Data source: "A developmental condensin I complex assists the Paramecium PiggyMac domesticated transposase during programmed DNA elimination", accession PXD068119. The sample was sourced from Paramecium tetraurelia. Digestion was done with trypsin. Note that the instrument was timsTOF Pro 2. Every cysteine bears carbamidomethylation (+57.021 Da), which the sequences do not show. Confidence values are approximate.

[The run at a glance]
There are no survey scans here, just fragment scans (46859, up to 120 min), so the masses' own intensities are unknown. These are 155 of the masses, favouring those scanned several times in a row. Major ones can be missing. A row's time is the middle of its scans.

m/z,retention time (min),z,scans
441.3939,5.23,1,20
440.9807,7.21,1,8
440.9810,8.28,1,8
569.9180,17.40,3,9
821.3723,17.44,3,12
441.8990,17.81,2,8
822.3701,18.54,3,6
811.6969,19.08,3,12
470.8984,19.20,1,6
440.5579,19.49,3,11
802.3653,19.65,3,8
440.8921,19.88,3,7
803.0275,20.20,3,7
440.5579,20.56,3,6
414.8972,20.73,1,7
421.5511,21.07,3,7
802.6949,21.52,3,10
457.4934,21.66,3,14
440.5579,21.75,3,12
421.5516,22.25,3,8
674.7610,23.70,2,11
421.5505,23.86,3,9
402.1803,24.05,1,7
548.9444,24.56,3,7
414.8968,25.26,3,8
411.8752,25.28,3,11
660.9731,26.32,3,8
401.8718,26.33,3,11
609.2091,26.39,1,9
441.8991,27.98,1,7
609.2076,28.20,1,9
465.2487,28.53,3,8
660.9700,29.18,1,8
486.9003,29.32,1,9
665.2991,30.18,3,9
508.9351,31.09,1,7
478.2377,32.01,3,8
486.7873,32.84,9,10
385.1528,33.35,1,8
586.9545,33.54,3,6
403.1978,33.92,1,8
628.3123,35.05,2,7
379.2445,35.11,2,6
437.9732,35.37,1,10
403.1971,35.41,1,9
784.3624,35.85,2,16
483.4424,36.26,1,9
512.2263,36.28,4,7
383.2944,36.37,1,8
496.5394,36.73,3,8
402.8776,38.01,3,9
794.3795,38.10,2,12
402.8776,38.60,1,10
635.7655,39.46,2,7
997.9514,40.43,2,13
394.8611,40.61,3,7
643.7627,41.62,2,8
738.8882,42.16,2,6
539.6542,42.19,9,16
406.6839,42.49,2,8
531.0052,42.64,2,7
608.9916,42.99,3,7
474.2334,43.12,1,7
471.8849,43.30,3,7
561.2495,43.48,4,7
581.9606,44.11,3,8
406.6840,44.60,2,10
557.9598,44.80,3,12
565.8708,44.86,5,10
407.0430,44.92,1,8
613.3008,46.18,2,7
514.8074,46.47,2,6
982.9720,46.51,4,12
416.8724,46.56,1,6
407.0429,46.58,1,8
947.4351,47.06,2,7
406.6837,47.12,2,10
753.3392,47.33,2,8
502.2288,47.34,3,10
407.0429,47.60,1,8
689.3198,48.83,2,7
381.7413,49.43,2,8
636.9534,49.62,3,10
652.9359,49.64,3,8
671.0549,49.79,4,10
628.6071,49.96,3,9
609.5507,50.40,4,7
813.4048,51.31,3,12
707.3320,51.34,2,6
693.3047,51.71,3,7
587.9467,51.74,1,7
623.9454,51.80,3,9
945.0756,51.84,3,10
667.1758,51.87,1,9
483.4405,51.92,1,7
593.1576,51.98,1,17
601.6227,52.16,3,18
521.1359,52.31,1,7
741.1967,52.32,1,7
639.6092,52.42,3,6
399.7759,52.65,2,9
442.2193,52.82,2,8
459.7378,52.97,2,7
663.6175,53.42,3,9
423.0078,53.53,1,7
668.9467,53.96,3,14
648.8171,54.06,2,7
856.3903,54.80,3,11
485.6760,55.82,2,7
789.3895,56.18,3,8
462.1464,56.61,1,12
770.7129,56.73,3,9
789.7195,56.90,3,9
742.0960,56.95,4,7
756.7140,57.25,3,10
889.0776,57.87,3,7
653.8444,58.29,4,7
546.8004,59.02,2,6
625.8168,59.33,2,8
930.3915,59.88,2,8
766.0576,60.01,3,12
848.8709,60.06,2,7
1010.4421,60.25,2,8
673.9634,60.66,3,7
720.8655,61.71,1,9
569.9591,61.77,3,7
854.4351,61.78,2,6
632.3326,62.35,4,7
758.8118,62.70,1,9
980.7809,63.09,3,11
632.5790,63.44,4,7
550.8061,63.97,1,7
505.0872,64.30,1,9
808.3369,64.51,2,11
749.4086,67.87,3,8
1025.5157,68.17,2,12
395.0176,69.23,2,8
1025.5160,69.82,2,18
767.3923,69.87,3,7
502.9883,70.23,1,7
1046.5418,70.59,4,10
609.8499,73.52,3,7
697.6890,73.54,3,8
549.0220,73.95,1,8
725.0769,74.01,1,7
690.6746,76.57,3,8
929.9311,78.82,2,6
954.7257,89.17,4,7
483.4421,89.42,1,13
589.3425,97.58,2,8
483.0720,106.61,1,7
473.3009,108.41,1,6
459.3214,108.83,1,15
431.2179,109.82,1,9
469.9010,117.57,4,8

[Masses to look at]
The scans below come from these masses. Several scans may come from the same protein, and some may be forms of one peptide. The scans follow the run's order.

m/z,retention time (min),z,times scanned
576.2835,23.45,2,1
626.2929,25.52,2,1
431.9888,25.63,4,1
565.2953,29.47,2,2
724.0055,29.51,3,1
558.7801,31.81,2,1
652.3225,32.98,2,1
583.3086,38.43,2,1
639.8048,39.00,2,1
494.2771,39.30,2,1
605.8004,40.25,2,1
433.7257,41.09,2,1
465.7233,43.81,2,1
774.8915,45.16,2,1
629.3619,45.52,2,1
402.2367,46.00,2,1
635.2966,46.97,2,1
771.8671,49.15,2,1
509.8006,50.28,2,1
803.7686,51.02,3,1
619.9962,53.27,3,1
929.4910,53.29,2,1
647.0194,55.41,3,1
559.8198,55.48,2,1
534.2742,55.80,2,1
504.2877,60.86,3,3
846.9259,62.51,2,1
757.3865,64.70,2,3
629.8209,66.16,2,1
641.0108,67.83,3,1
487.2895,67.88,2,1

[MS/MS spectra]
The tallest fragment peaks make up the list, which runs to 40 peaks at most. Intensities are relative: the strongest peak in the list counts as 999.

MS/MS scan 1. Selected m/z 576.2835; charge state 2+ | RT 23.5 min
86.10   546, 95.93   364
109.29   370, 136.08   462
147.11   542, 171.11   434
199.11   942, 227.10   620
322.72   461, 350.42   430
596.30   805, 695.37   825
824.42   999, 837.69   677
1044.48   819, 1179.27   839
Peak annotations:
immonium Y	136.08
y1	147.11
a2	171.11
b2	199.11
internal PE	227.10
y5	596.30
y6	695.37
y7	824.42
Call: TPEEVANYTK, probability 0.99
Protein: Succinate--CoA ligase [ADP-forming] subunit beta, mitochondrial (GSPATT00027937001, A0BED7)

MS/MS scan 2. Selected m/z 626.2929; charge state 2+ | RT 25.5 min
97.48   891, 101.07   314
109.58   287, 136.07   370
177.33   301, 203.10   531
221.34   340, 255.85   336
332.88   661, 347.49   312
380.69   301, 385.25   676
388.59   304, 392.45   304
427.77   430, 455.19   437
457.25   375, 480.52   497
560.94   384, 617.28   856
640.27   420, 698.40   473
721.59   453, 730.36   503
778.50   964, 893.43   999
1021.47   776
Peak annotations:
immonium Q	101.07
immonium Y	136.07
a2	203.10
y4	457.25
y5	617.28
y6	730.36
y7	893.43
Call: TEQYLCPANR, probability 0.90
Protein: RING-type domain-containing protein (GSPATT00030820001, A0BNR4)

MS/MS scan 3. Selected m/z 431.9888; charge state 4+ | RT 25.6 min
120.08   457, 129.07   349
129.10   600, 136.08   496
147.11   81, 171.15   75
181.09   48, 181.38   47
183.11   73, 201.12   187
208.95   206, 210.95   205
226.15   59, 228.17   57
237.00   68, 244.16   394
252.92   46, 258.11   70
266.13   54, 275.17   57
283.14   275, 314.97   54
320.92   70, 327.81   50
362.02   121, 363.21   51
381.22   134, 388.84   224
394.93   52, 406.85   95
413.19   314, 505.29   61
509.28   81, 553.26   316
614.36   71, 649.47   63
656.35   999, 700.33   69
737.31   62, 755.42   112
Peak annotations:
immonium F	120.08
b2	129.07
y1-H2O	129.10
y1	147.11
y2-H2O	226.15
y2	244.16
b3	258.11
y3-H2O	363.21
y3	381.22
internal FQH	413.19
y4	509.28
y5	656.35
y6	755.42
Call: GAEVVKPTSTVFQHPK, probability 0.99
Protein: 60S ribosomal protein L21 (GSPATT00037157001, A0CC56)

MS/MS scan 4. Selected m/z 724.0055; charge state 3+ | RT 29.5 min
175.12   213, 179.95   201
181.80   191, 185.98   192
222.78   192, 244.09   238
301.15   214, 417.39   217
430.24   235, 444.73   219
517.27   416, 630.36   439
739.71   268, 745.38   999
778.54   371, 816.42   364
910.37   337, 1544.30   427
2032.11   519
Peak annotations:
y1	175.12
internal DQ	244.09
y4	430.24
y5	517.27
y6	630.36
y7	745.38
y8	816.42
Call: GIGGEHSSVDQEGTADISPSAR, probability 0.90
Protein: Phosphagen kinase C-terminal domain-containing protein (GSPATT00035881001, A0C7I4)

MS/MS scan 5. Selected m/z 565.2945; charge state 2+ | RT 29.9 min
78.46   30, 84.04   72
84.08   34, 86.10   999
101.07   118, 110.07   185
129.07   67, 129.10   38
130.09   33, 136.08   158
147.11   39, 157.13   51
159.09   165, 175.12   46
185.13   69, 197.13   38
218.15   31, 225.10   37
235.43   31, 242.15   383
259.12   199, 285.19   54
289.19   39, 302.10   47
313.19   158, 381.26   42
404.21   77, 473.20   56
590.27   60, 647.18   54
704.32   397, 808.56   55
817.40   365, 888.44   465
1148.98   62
Peak annotations:
immonium K-NH3	84.08
immonium L/I	86.10
a2	101.07
b2	129.07
y1-H2O	129.10
y1-NH3	130.09
y1	147.11
internal AI-CO	157.13
internal AI	185.13
y2	218.15
b3	242.15
a4	285.19
y3	289.19
b4	313.19
y4	404.21
y6	590.27
y7	704.32
y8	817.40
y9	888.44
Call: GAIALNADDAAK, probability 0.99
Protein: Succinate--CoA ligase [ADP-forming] subunit beta, mitochondrial (GSPATT00027937001, A0BED7)

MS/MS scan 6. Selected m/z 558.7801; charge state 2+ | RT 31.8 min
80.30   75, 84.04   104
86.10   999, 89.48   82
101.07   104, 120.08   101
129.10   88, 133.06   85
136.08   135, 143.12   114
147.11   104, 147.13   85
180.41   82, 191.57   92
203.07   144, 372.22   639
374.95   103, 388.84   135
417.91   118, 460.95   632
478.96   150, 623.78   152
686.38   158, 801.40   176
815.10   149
Peak annotations:
immonium Q-NH3	84.04
immonium L/I	86.10
immonium Q	101.07
y1-H2O	129.10
y1	147.11
b2	203.07
y3	372.22
y6	686.38
y7	801.40
Call: SDLDSLNPQK, probability 0.99
Protein: Trichocyst matrix protein (GSPATT00020350001, A0DUG1)

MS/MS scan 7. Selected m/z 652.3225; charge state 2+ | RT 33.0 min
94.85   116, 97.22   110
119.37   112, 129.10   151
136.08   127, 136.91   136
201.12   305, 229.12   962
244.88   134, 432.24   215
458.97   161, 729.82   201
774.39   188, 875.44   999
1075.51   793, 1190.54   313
Peak annotations:
y1-H2O	129.10
a2	201.12
b2	229.12
y4	432.24
y7	774.39
y8	875.44
y10	1075.51
y11	1190.54
Call: IDAETENVGIDK, probability 0.90
Protein: Ammonium transporter AmtB-like domain-containing protein (GSPATT00030800001, A0BNP4)

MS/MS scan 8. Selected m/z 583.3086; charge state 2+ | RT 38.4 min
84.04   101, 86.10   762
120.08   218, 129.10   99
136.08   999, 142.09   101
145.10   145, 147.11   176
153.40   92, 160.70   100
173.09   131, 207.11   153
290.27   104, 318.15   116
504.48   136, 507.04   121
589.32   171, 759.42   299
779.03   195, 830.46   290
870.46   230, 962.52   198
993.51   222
Peak annotations:
immonium E-H2O	84.04
immonium L/I	86.10
y1-H2O	129.10
immonium Y	136.08
a2	145.10
y1	147.11
b2	173.09
b3-H2O	318.15
y5	589.32
y7	759.42
y8	830.46
y9	993.51
Call: ATYAAVIEAEK, probability 0.99
Protein: Cytochrome c domain-containing protein (GSPATT00006667001, A0C994)

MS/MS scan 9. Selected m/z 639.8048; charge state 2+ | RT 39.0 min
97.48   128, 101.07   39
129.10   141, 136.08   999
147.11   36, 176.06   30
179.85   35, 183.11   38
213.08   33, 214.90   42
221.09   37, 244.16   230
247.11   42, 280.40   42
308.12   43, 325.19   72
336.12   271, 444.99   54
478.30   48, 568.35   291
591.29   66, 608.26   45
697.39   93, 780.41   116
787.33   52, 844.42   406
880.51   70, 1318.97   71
Peak annotations:
y1-H2O	129.10
immonium Y	136.08
y1	147.11
internal GY	221.09
y2	244.16
a3	308.12
internal PLN	325.19
b3	336.12
y5	568.35
y6	697.39
y7	844.42
Call: DGYVM[+15.9949]EPLNPK, probability 0.99
Protein: Adenylate kinase active site lid domain-containing protein (GSPATT00033472001, A0BYK2)

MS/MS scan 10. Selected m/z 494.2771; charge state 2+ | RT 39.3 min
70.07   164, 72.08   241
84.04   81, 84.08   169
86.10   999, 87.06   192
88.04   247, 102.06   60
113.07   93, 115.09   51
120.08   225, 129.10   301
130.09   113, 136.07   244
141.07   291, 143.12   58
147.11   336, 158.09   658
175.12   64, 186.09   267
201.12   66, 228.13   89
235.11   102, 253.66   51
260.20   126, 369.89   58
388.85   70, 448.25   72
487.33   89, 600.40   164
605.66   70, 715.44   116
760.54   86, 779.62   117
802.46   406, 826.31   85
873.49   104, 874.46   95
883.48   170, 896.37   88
Peak annotations:
immonium K-NH3	84.08
immonium L/I	86.10
a1	87.06
immonium D	88.04
y1-H2O	129.10
y1-NH3	130.09
y1	147.11
a2	158.09
b2	186.09
internal IN	228.13
y2	260.20
y4	487.33
y5	600.40
y6	715.44
y7	802.46
y8	873.49
Call: NASDINLLK, probability 0.99
Protein: Dihydropteridine reductase (GSPATT00017447001, A0DJ73)

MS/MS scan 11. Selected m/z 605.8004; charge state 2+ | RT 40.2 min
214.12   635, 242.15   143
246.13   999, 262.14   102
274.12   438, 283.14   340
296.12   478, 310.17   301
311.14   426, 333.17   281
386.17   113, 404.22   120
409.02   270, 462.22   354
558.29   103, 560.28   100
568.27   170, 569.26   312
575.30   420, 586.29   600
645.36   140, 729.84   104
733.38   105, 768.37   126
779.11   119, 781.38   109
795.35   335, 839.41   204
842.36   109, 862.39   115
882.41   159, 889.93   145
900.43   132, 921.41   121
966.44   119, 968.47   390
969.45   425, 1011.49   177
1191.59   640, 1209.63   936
Peak annotations:
b2	242.15
y2	310.17
b7-NH3	768.37
y7	839.41
b8-H2O	882.41
b8	900.43
Call: QLETEIADYK as its M+1 isotope, probability 0.40
Protein: Uncharacterized protein (GSPATT00012538001, A0D1U6), if the peptide is right

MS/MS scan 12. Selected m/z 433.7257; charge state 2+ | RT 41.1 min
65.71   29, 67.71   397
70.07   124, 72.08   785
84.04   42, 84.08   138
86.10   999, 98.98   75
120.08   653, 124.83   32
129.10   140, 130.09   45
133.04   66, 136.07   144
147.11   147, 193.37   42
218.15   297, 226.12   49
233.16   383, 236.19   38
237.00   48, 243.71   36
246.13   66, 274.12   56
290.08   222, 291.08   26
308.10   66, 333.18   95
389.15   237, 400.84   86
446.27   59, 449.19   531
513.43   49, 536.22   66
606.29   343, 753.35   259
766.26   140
Peak annotations:
immonium K-NH3	84.08
immonium L/I	86.10
immonium F	120.08
y1-H2O	129.10
y1-NH3	130.09
immonium C(cam)	133.04
y1	147.11
y2	218.15
a2	233.16
internal CI-CO	246.13
internal CI	274.12
internal FC	308.10
y3	333.18
internal CID	389.15
y4	446.27
internal FCID	536.22
y5	606.29
y6	753.35
Call: LFCIDAK, probability 0.95
Protein: Succinate--CoA ligase [ADP-forming] subunit beta, mitochondrial (GSPATT00027937001, A0BED7)

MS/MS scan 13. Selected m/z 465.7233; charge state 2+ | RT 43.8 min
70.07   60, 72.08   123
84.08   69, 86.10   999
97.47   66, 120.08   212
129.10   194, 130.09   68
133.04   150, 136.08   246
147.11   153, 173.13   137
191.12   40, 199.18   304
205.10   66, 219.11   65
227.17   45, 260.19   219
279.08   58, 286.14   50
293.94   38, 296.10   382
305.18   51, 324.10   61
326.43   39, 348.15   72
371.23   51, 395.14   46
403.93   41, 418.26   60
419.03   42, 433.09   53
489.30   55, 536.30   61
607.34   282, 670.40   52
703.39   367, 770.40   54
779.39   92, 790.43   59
Peak annotations:
immonium K-NH3	84.08
immonium L/I	86.10
immonium F	120.08
y1-H2O	129.10
y1-NH3	130.09
a1	133.04
immonium Y	136.08
y1	147.11
internal AF-CO	191.12
internal AF	219.11
y2	260.19
a2	296.10
b2	324.10
internal AFE	348.15
y3-H2O	371.23
b3	395.14
y4	536.30
y5	607.34
y6	770.40
Call: CYAFELK, probability 0.98
Protein: Chromosome undetermined scaffold_87, whole genome shotgun sequence (GSPATT00025147001, Q6QF61)

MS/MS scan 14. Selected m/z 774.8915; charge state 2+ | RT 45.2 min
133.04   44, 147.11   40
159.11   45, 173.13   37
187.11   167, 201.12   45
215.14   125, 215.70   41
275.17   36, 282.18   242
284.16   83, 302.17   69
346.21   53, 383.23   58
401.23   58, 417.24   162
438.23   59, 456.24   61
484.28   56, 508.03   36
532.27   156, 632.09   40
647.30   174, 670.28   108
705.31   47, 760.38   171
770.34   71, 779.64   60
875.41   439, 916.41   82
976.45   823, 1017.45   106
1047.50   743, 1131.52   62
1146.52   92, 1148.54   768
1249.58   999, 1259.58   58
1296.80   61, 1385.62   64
Peak annotations:
y1	147.11
a2	159.11
internal SI-CO	173.13
b2	187.11
internal SI	201.12
internal IT	215.14
y2	275.17
b3-H2O	282.18
internal SIT-H2O	284.16
internal SIT	302.17
y3	346.21
b4-H2O	383.23
b4	401.23
y4	417.24
b5-H2O	484.28
y5	532.27
y6	647.30
y7	760.38
y8	875.41
y9	976.45
y10	1047.50
y11-NH3	1131.52
y11	1148.54
y12	1249.58
b14-NH3	1385.62
Call: VSITTATDLDDAAQK, probability 0.99
Protein: Succinate--CoA ligase [ADP-forming] subunit beta, mitochondrial (GSPATT00027937001, A0BED7)

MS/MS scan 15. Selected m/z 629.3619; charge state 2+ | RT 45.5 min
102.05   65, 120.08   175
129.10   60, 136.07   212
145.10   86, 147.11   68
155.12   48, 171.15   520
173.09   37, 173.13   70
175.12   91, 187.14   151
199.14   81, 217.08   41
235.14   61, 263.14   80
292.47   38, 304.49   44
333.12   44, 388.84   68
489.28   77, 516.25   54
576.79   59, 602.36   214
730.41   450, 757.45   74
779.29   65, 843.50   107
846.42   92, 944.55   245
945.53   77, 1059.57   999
Peak annotations:
a2	171.15
y1	175.12
b2	199.14
internal DT	217.08
y4	489.28
y5	602.36
y6	730.41
y7	843.50
y8	944.55
Call: VVDTLQLQSVR, probability 0.99
Protein: Succinate--CoA ligase [ADP-forming] subunit beta, mitochondrial (GSPATT00027937001, A0BED7)

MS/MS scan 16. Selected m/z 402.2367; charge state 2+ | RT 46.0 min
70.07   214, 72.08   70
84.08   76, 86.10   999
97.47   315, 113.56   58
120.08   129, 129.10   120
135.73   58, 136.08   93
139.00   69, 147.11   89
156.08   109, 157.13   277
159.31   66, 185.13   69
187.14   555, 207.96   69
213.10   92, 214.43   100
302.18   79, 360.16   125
Peak annotations: nothing assigned
Call: unknown

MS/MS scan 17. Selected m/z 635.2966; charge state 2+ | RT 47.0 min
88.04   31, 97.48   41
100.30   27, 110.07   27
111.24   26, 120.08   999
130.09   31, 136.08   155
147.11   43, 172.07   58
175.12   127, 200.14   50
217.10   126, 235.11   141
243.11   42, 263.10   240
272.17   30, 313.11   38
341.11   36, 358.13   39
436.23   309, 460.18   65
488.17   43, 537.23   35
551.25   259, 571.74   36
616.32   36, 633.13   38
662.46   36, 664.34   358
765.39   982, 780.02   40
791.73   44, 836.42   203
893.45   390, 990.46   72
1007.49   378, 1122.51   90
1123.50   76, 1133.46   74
Peak annotations:
immonium D	88.04
immonium F	120.08
internal NG	172.07
y1	175.12
a2	235.11
internal NGA	243.11
b2	263.10
internal DNGA	358.13
y3	436.23
b5-NH3	488.17
y4	551.25
y5	664.34
y6	765.39
y7	836.42
y9-NH3	990.46
y9	1007.49
y10	1122.51
Call: FDNGATLDFNR, probability 0.99
Protein: Ammonium transporter AmtB-like domain-containing protein (GSPATT00030800001, A0BNP4)

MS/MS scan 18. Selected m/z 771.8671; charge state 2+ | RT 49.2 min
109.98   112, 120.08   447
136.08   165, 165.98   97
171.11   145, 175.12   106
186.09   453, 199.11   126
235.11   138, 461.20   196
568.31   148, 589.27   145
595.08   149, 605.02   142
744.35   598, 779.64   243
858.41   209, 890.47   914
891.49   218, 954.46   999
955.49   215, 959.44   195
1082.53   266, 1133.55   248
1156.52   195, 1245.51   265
Peak annotations:
immonium F	120.08
immonium Y	136.08
a2	171.11
y1	175.12
b2	199.11
b4	461.20
b5	589.27
y8-CH4SO	890.47
y8	954.46
y9	1082.53
y10-CH4SO	1133.55
Call: TPFDQPTYIM[+15.9949]TGR, probability 0.90
Protein: Uncharacterized protein (GSPATT00016460001, A0DF17)

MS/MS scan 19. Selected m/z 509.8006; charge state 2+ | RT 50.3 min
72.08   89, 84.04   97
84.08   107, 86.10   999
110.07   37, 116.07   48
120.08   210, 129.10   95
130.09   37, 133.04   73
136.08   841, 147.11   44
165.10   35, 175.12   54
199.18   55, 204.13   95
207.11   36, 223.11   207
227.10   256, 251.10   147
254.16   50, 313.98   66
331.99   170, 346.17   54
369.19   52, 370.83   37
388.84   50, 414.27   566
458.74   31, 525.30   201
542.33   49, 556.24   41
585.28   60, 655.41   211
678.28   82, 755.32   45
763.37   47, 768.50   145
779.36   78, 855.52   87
Peak annotations:
immonium Q-NH3	84.04
immonium K-NH3	84.08
immonium L/I	86.10
y1-H2O	129.10
y1-NH3	130.09
immonium Y	136.08
y1	147.11
y2	204.13
a2	223.11
b2	251.10
b3-H2O	346.17
y4	414.27
y5-NH3	525.30
y5	542.33
y6	655.41
y7	768.50
y8	855.52
Call: YSIIQPLGK, probability 0.99
Protein: RING-type domain-containing protein (GSPATT00030820001, A0BNR4)

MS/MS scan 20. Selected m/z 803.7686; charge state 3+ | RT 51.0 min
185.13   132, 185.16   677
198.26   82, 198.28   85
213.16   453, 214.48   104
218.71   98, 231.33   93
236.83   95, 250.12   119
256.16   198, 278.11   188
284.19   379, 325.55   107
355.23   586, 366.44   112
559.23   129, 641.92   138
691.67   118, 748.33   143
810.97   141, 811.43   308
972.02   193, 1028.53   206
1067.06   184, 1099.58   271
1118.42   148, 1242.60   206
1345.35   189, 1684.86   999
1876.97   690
Peak annotations:
internal IA	185.13
a2	185.16
b2	213.16
internal IAA	256.16
b3	284.19
b4	355.23
y15	1684.86
Call: VIAAIEQPQDVM[+15.9949]VVSSRPIGQR, probability 0.60
Protein: Small ribosomal subunit protein uS2 (GSPATT00003885001, A0ECJ9), if the peptide is right

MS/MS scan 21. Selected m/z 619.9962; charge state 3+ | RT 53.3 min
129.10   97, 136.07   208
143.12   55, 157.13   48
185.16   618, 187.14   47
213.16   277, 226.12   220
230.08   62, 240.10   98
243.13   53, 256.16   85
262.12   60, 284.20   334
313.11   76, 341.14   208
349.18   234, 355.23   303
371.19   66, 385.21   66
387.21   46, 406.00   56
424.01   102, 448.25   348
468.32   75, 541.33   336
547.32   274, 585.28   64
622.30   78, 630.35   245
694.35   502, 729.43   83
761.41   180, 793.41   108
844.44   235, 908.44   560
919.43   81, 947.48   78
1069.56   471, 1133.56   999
Peak annotations:
a2	185.16
b2	213.16
internal QP	226.12
internal IE	243.13
internal IAA	256.16
b3	284.20
internal PQD	341.14
y3	349.18
b4	355.23
internal IEQ	371.19
internal AAIE	385.21
y4	448.25
b5	468.32
y5	547.32
y11-H2O++	622.30
y6-CH4SO	630.35
y6	694.35
y7-CH4SO	729.43
y7	793.41
y8-CH4SO	844.44
y8	908.44
y10-CH4SO	1069.56
y10	1133.56
Call: VIAAIEQPQDVM[+15.9949]VVSSR, probability 0.99
Protein: Small ribosomal subunit protein uS2 (GSPATT00003885001, A0ECJ9)

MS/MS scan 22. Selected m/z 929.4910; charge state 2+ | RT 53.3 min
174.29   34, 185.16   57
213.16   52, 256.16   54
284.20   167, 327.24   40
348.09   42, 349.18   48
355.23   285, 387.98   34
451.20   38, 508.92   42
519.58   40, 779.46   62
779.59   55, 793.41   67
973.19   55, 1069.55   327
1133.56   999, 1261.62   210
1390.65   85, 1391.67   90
Same neutral mass as scan 21, at another charge and at about the same time. The peaks in common include scan 21's b2, b3, b4, y3, y7 and y10.
Peak annotations:
a2	185.16
b2	213.16
internal IAA	256.16
b3	284.20
a4	327.24
y3	349.18
b4	355.23
y7	793.41
y10-CH4SO	1069.55
y10	1133.56
y11	1261.62
y12	1390.65
Call: VIAAIEQPQDVM[+15.9949]VVSSR, probability 0.99
Protein: Small ribosomal subunit protein uS2 (GSPATT00003885001, A0ECJ9)

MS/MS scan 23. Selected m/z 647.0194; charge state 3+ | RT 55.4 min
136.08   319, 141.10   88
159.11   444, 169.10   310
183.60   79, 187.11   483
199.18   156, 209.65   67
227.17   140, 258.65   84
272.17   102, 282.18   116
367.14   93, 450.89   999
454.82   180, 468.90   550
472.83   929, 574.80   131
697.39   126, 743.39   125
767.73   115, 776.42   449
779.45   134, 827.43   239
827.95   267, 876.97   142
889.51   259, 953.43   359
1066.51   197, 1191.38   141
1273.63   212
Peak annotations:
a2	159.11
b2-H2O	169.10
b2	187.11
internal PAL	282.18
y13++	743.39
y7	776.42
y15++	827.43
y16++	876.97
y8	889.51
y11	1273.63
Call: SVVPALVCSHLATTQLSR, probability 0.90
Protein: Dihydropteridine reductase (GSPATT00017447001, A0DJ73)

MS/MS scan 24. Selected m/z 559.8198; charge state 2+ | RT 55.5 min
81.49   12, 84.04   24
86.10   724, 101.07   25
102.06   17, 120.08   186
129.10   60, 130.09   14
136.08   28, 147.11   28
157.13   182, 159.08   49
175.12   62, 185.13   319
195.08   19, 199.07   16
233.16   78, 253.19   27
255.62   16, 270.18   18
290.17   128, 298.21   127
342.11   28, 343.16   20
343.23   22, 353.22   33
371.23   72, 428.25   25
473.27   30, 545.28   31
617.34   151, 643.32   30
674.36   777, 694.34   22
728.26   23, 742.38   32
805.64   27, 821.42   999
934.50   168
Peak annotations:
immonium L/I	86.10
immonium F	120.08
a2	157.13
y1	175.12
b2	185.13
b3	298.21
y7	617.34
y8	674.36
y9	821.42
y10	934.50
Call: ALIFGGSGALGR, probability 0.90
Protein: Dihydropteridine reductase (GSPATT00017447001, A0DJ73)

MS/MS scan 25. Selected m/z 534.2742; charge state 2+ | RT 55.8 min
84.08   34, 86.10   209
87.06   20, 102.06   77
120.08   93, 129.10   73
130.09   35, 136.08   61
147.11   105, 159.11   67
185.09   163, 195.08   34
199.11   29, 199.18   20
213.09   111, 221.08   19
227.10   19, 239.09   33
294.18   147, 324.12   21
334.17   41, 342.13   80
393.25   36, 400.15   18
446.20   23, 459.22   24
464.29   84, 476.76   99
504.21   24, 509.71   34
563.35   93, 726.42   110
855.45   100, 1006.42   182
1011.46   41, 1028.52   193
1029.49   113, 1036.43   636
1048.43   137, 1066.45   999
Peak annotations:
immonium K-NH3	84.08
immonium E	102.06
immonium F	120.08
y1-H2O	129.10
y1-NH3	130.09
immonium Y	136.08
y1	147.11
a2	185.09
b2-H2O	195.08
b2	213.09
y2	294.18
b3-H2O	324.12
internal YVA	334.17
b3	342.13
y3	393.25
y4	464.29
y8++	476.76
y5	563.35
y6	726.42
y7	855.45
Call: DPEYVAVFK, probability 0.99
Protein: Cytochrome c domain-containing protein (GSPATT00006667001, A0C994)

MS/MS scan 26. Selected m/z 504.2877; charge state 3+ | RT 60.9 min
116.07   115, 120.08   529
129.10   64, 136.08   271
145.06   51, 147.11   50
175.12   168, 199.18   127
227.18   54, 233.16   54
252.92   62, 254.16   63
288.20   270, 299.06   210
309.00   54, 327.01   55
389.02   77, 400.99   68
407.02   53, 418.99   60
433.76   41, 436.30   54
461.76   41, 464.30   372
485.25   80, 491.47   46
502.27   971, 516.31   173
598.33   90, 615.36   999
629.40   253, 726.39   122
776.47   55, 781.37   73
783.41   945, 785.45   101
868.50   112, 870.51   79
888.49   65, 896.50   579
Peak annotations:
immonium F	120.08
y1	175.12
internal LL-CO	199.18
internal LL	227.18
b2	254.16
a4	436.30
b4	464.30
y4-NH3	485.25
y4	502.27
y5-NH3	598.33
y5	615.36
b6	726.39
b7	783.41
y7	785.45
a8	868.50
b8	896.50
Call: RPPLFDGLLNNVR, probability 0.99
Protein: Uncharacterized protein (GSPATT00016460001, A0DF17)

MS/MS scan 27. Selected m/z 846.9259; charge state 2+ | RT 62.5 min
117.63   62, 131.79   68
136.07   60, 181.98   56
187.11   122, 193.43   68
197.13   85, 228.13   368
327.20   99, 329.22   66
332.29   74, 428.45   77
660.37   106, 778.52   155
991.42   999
Peak annotations:
immonium Y	136.07
b2	228.13
b3	327.20
y9	991.42
Call: INVVYIPCGDAALCK, probability 0.60
Protein: RING-type domain-containing protein (GSPATT00030820001, A0BNR4), if the peptide is right

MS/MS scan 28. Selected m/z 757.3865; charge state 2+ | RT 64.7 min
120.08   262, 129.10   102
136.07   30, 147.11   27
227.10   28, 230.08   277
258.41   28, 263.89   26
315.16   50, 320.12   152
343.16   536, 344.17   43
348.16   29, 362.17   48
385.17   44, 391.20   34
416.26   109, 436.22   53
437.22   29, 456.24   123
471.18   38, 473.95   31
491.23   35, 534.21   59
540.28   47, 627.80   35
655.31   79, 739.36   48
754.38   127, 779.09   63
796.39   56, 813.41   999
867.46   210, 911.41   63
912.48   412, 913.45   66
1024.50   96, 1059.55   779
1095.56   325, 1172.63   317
Peak annotations:
immonium F	120.08
y1-H2O	129.10
y1	147.11
b3	320.12
internal VDGA	343.16
internal DFV	362.17
b5	534.21
y5	540.28
y6	655.31
y7	754.38
y8	867.46
y10	1095.56
Call: GDFVDILVDGAQHK, probability 0.99
Protein: 60S ribosomal protein L21 (GSPATT00037157001, A0CC56)

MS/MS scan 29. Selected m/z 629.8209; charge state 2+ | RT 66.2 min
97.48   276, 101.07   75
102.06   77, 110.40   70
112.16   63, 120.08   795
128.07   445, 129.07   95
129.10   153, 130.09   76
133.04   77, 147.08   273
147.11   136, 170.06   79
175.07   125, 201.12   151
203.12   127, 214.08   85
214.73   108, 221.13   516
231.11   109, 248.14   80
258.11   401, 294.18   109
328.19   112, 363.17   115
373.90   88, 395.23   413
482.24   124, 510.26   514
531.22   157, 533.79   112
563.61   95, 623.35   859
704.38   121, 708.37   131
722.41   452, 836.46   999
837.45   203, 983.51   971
Peak annotations:
immonium F	120.08
y1-H2O	129.10
y1-NH3	130.09
a2	147.08
y1	147.11
b2	175.07
b3-H2O	258.11
y2	294.18
internal TFN	363.17
y3	395.23
y4	510.26
y9-H2O++	533.79
y5	623.35
y6	722.41
y7	836.46
y8	983.51
Call: SSTFNVLDTFK, probability 0.99
Protein: Cytochrome c domain-containing protein (GSPATT00006667001, A0C994)

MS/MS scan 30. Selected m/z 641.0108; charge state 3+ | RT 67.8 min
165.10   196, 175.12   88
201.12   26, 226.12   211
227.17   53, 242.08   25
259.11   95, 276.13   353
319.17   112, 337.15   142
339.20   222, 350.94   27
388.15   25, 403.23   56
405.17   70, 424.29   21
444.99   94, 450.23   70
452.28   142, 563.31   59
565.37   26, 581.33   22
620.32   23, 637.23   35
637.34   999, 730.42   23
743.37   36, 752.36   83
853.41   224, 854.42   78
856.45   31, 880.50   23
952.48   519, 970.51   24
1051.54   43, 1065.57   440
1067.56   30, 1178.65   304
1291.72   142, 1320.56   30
Peak annotations:
y1	175.12
internal VT	201.12
internal PQ	226.12
internal LL	227.17
b2-NH3	259.11
b2	276.13
y5++	319.17
internal PQL	339.20
b3-NH3	388.15
y3	403.23
b3	405.17
internal PQLL	452.28
internal PQLLI	565.37
y5-NH3	620.32
y5	637.34
b6	743.37
y6	752.36
y7	853.41
b7	856.45
y8	952.48
y9	1065.57
y10	1178.65
y11	1291.72
Call: FQEPQLLIVTDPHLDR, probability 0.99
Protein: Small ribosomal subunit protein uS2 (GSPATT00003885001, A0ECJ9)

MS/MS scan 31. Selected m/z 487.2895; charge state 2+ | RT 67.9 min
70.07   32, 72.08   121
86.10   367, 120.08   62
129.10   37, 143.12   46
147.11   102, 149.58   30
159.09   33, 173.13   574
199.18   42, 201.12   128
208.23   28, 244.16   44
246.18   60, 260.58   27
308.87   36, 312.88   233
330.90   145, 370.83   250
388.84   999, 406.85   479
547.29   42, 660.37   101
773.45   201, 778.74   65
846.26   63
Peak annotations:
immonium V	72.08
immonium L/I	86.10
y1-H2O	129.10
y1	147.11
immonium W	159.09
a2	173.13
b2	201.12
y2	246.18
y4	547.29
y5	660.37
y6	773.45
Call: SIILWDVK, probability 0.45; SILLWDVK, probability 0.45
Leucine and isoleucine cannot be told apart here.
Protein: NB-ARC domain-containing protein (GSPATT00014828001, A0DA29)

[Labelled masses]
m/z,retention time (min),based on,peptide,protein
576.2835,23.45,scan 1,TPEEVANYTK,"Succinate--CoA ligase [ADP-forming] subunit beta, mitochondrial (A0BED7)"
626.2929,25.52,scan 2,TEQYLCPANR,RING-type domain-containing protein (A0BNR4)
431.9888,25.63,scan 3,GAEVVKPTSTVFQHPK,60S ribosomal protein L21 (A0CC56)
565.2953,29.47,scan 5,GAIALNADDAAK,"Succinate--CoA ligase [ADP-forming] subunit beta, mitochondrial (A0BED7)"
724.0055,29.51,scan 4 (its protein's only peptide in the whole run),GIGGEHSSVDQEGTADISPSAR,Phosphagen kinase C-terminal domain-containing protein (A0C7I4) (rests on one peptide)
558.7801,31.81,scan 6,SDLDSLNPQK,Trichocyst matrix protein (A0DUG1)
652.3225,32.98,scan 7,IDAETENVGIDK,Ammonium transporter AmtB-like domain-containing protein (A0BNP4)
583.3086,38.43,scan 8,ATYAAVIEAEK,Cytochrome c domain-containing protein (A0C994)
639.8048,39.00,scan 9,DGYVM[+15.9949]EPLNPK,Adenylate kinase active site lid domain-containing protein (A0BYK2)
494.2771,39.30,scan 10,NASDINLLK,Dihydropteridine reductase (A0DJ73)
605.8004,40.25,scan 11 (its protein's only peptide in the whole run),QLETEIADYK as its M+1 isotope (only a guess),"Uncharacterized protein (A0D1U6), if the peptide is right (rests on one peptide)"
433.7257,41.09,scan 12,LFCIDAK,"Succinate--CoA ligase [ADP-forming] subunit beta, mitochondrial (A0BED7)"
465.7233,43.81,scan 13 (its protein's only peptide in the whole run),CYAFELK,"Chromosome undetermined scaffold_87, whole genome shotgun sequence (Q6QF61) (rests on one peptide)"
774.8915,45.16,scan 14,VSITTATDLDDAAQK,"Succinate--CoA ligase [ADP-forming] subunit beta, mitochondrial (A0BED7)"
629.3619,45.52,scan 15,VVDTLQLQSVR,"Succinate--CoA ligase [ADP-forming] subunit beta, mitochondrial (A0BED7)"
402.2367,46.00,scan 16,unknown,-
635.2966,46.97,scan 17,FDNGATLDFNR,Ammonium transporter AmtB-like domain-containing protein (A0BNP4)
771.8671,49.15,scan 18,TPFDQPTYIM[+15.9949]TGR,Uncharacterized protein (A0DF17)
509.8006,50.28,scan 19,YSIIQPLGK,RING-type domain-containing protein (A0BNR4)
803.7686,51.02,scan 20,VIAAIEQPQDVM[+15.9949]VVSSRPIGQR (uncertain),"Small ribosomal subunit protein uS2 (A0ECJ9), if the peptide is right"
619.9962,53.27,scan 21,VIAAIEQPQDVM[+15.9949]VVSSR,Small ribosomal subunit protein uS2 (A0ECJ9)
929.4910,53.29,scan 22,VIAAIEQPQDVM[+15.9949]VVSSR,Small ribosomal subunit protein uS2 (A0ECJ9)
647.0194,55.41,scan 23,SVVPALVCSHLATTQLSR,Dihydropteridine reductase (A0DJ73)
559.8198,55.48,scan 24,ALIFGGSGALGR,Dihydropteridine reductase (A0DJ73)
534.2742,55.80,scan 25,DPEYVAVFK,Cytochrome c domain-containing protein (A0C994)
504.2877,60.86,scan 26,RPPLFDGLLNNVR,Uncharacterized protein (A0DF17)
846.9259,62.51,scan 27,INVVYIPCGDAALCK (uncertain),"RING-type domain-containing protein (A0BNR4), if the peptide is right"
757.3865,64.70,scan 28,GDFVDILVDGAQHK,60S ribosomal protein L21 (A0CC56)
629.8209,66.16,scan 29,SSTFNVLDTFK,Cytochrome c domain-containing protein (A0C994)
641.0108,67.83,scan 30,FQEPQLLIVTDPHLDR,Small ribosomal subunit protein uS2 (A0ECJ9)
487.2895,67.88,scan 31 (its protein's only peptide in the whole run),SIILWDVK (I or L uncertain),NB-ARC domain-containing protein (A0DA29) (rests on one peptide)

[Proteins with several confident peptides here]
- Scans 1, 5, 12, 14 and 15: 5 peptides of Succinate--CoA ligase [ADP-forming] subunit beta, mitochondrial (GSPATT00027937001, A0BED7). These scans cover residues 64-75, 115-124, 213-223, 258-264 and 424-438 of its 449 residues.
- Scans 2 and 19: 2 peptides of RING-type domain-containing protein (GSPATT00030820001, A0BNR4). These scans cover residues 23-32 and 102-110 of its 621 residues. Scan 27 may belong here too.
- Scans 3 and 28: 2 peptides of 60S ribosomal protein L21 (GSPATT00037157001, A0CC56). These scans cover residues 37-50 and 137-152 of its 158 residues.
- Scans 7 and 17: 2 peptides of Ammonium transporter AmtB-like domain-containing protein (GSPATT00030800001, A0BNP4). These scans cover residues 204-214 and 401-412 of its 454 residues.
- Scans 8, 25 and 29: 3 peptides of Cytochrome c domain-containing protein (GSPATT00006667001, A0C994). These scans cover residues 25-35, 268-278 and 429-437 of its 663 residues.
- Scans 10, 23 and 24: 3 peptides of Dihydropteridine reductase (GSPATT00017447001, A0DJ73). These scans cover residues 3-14, 43-51 and 91-108 of its 222 residues.
- Scans 18 and 26: 2 peptides of Uncharacterized protein (GSPATT00016460001, A0DF17). These scans cover residues 44-56 and 123-135 of its 347 residues.
- Scans 21, 22 and 30: 2 peptides of Small ribosomal subunit protein uS2 (GSPATT00003885001, A0ECJ9). These scans cover residues 89-105 and 145-160 of its 268 residues. Scan 20 may belong here too.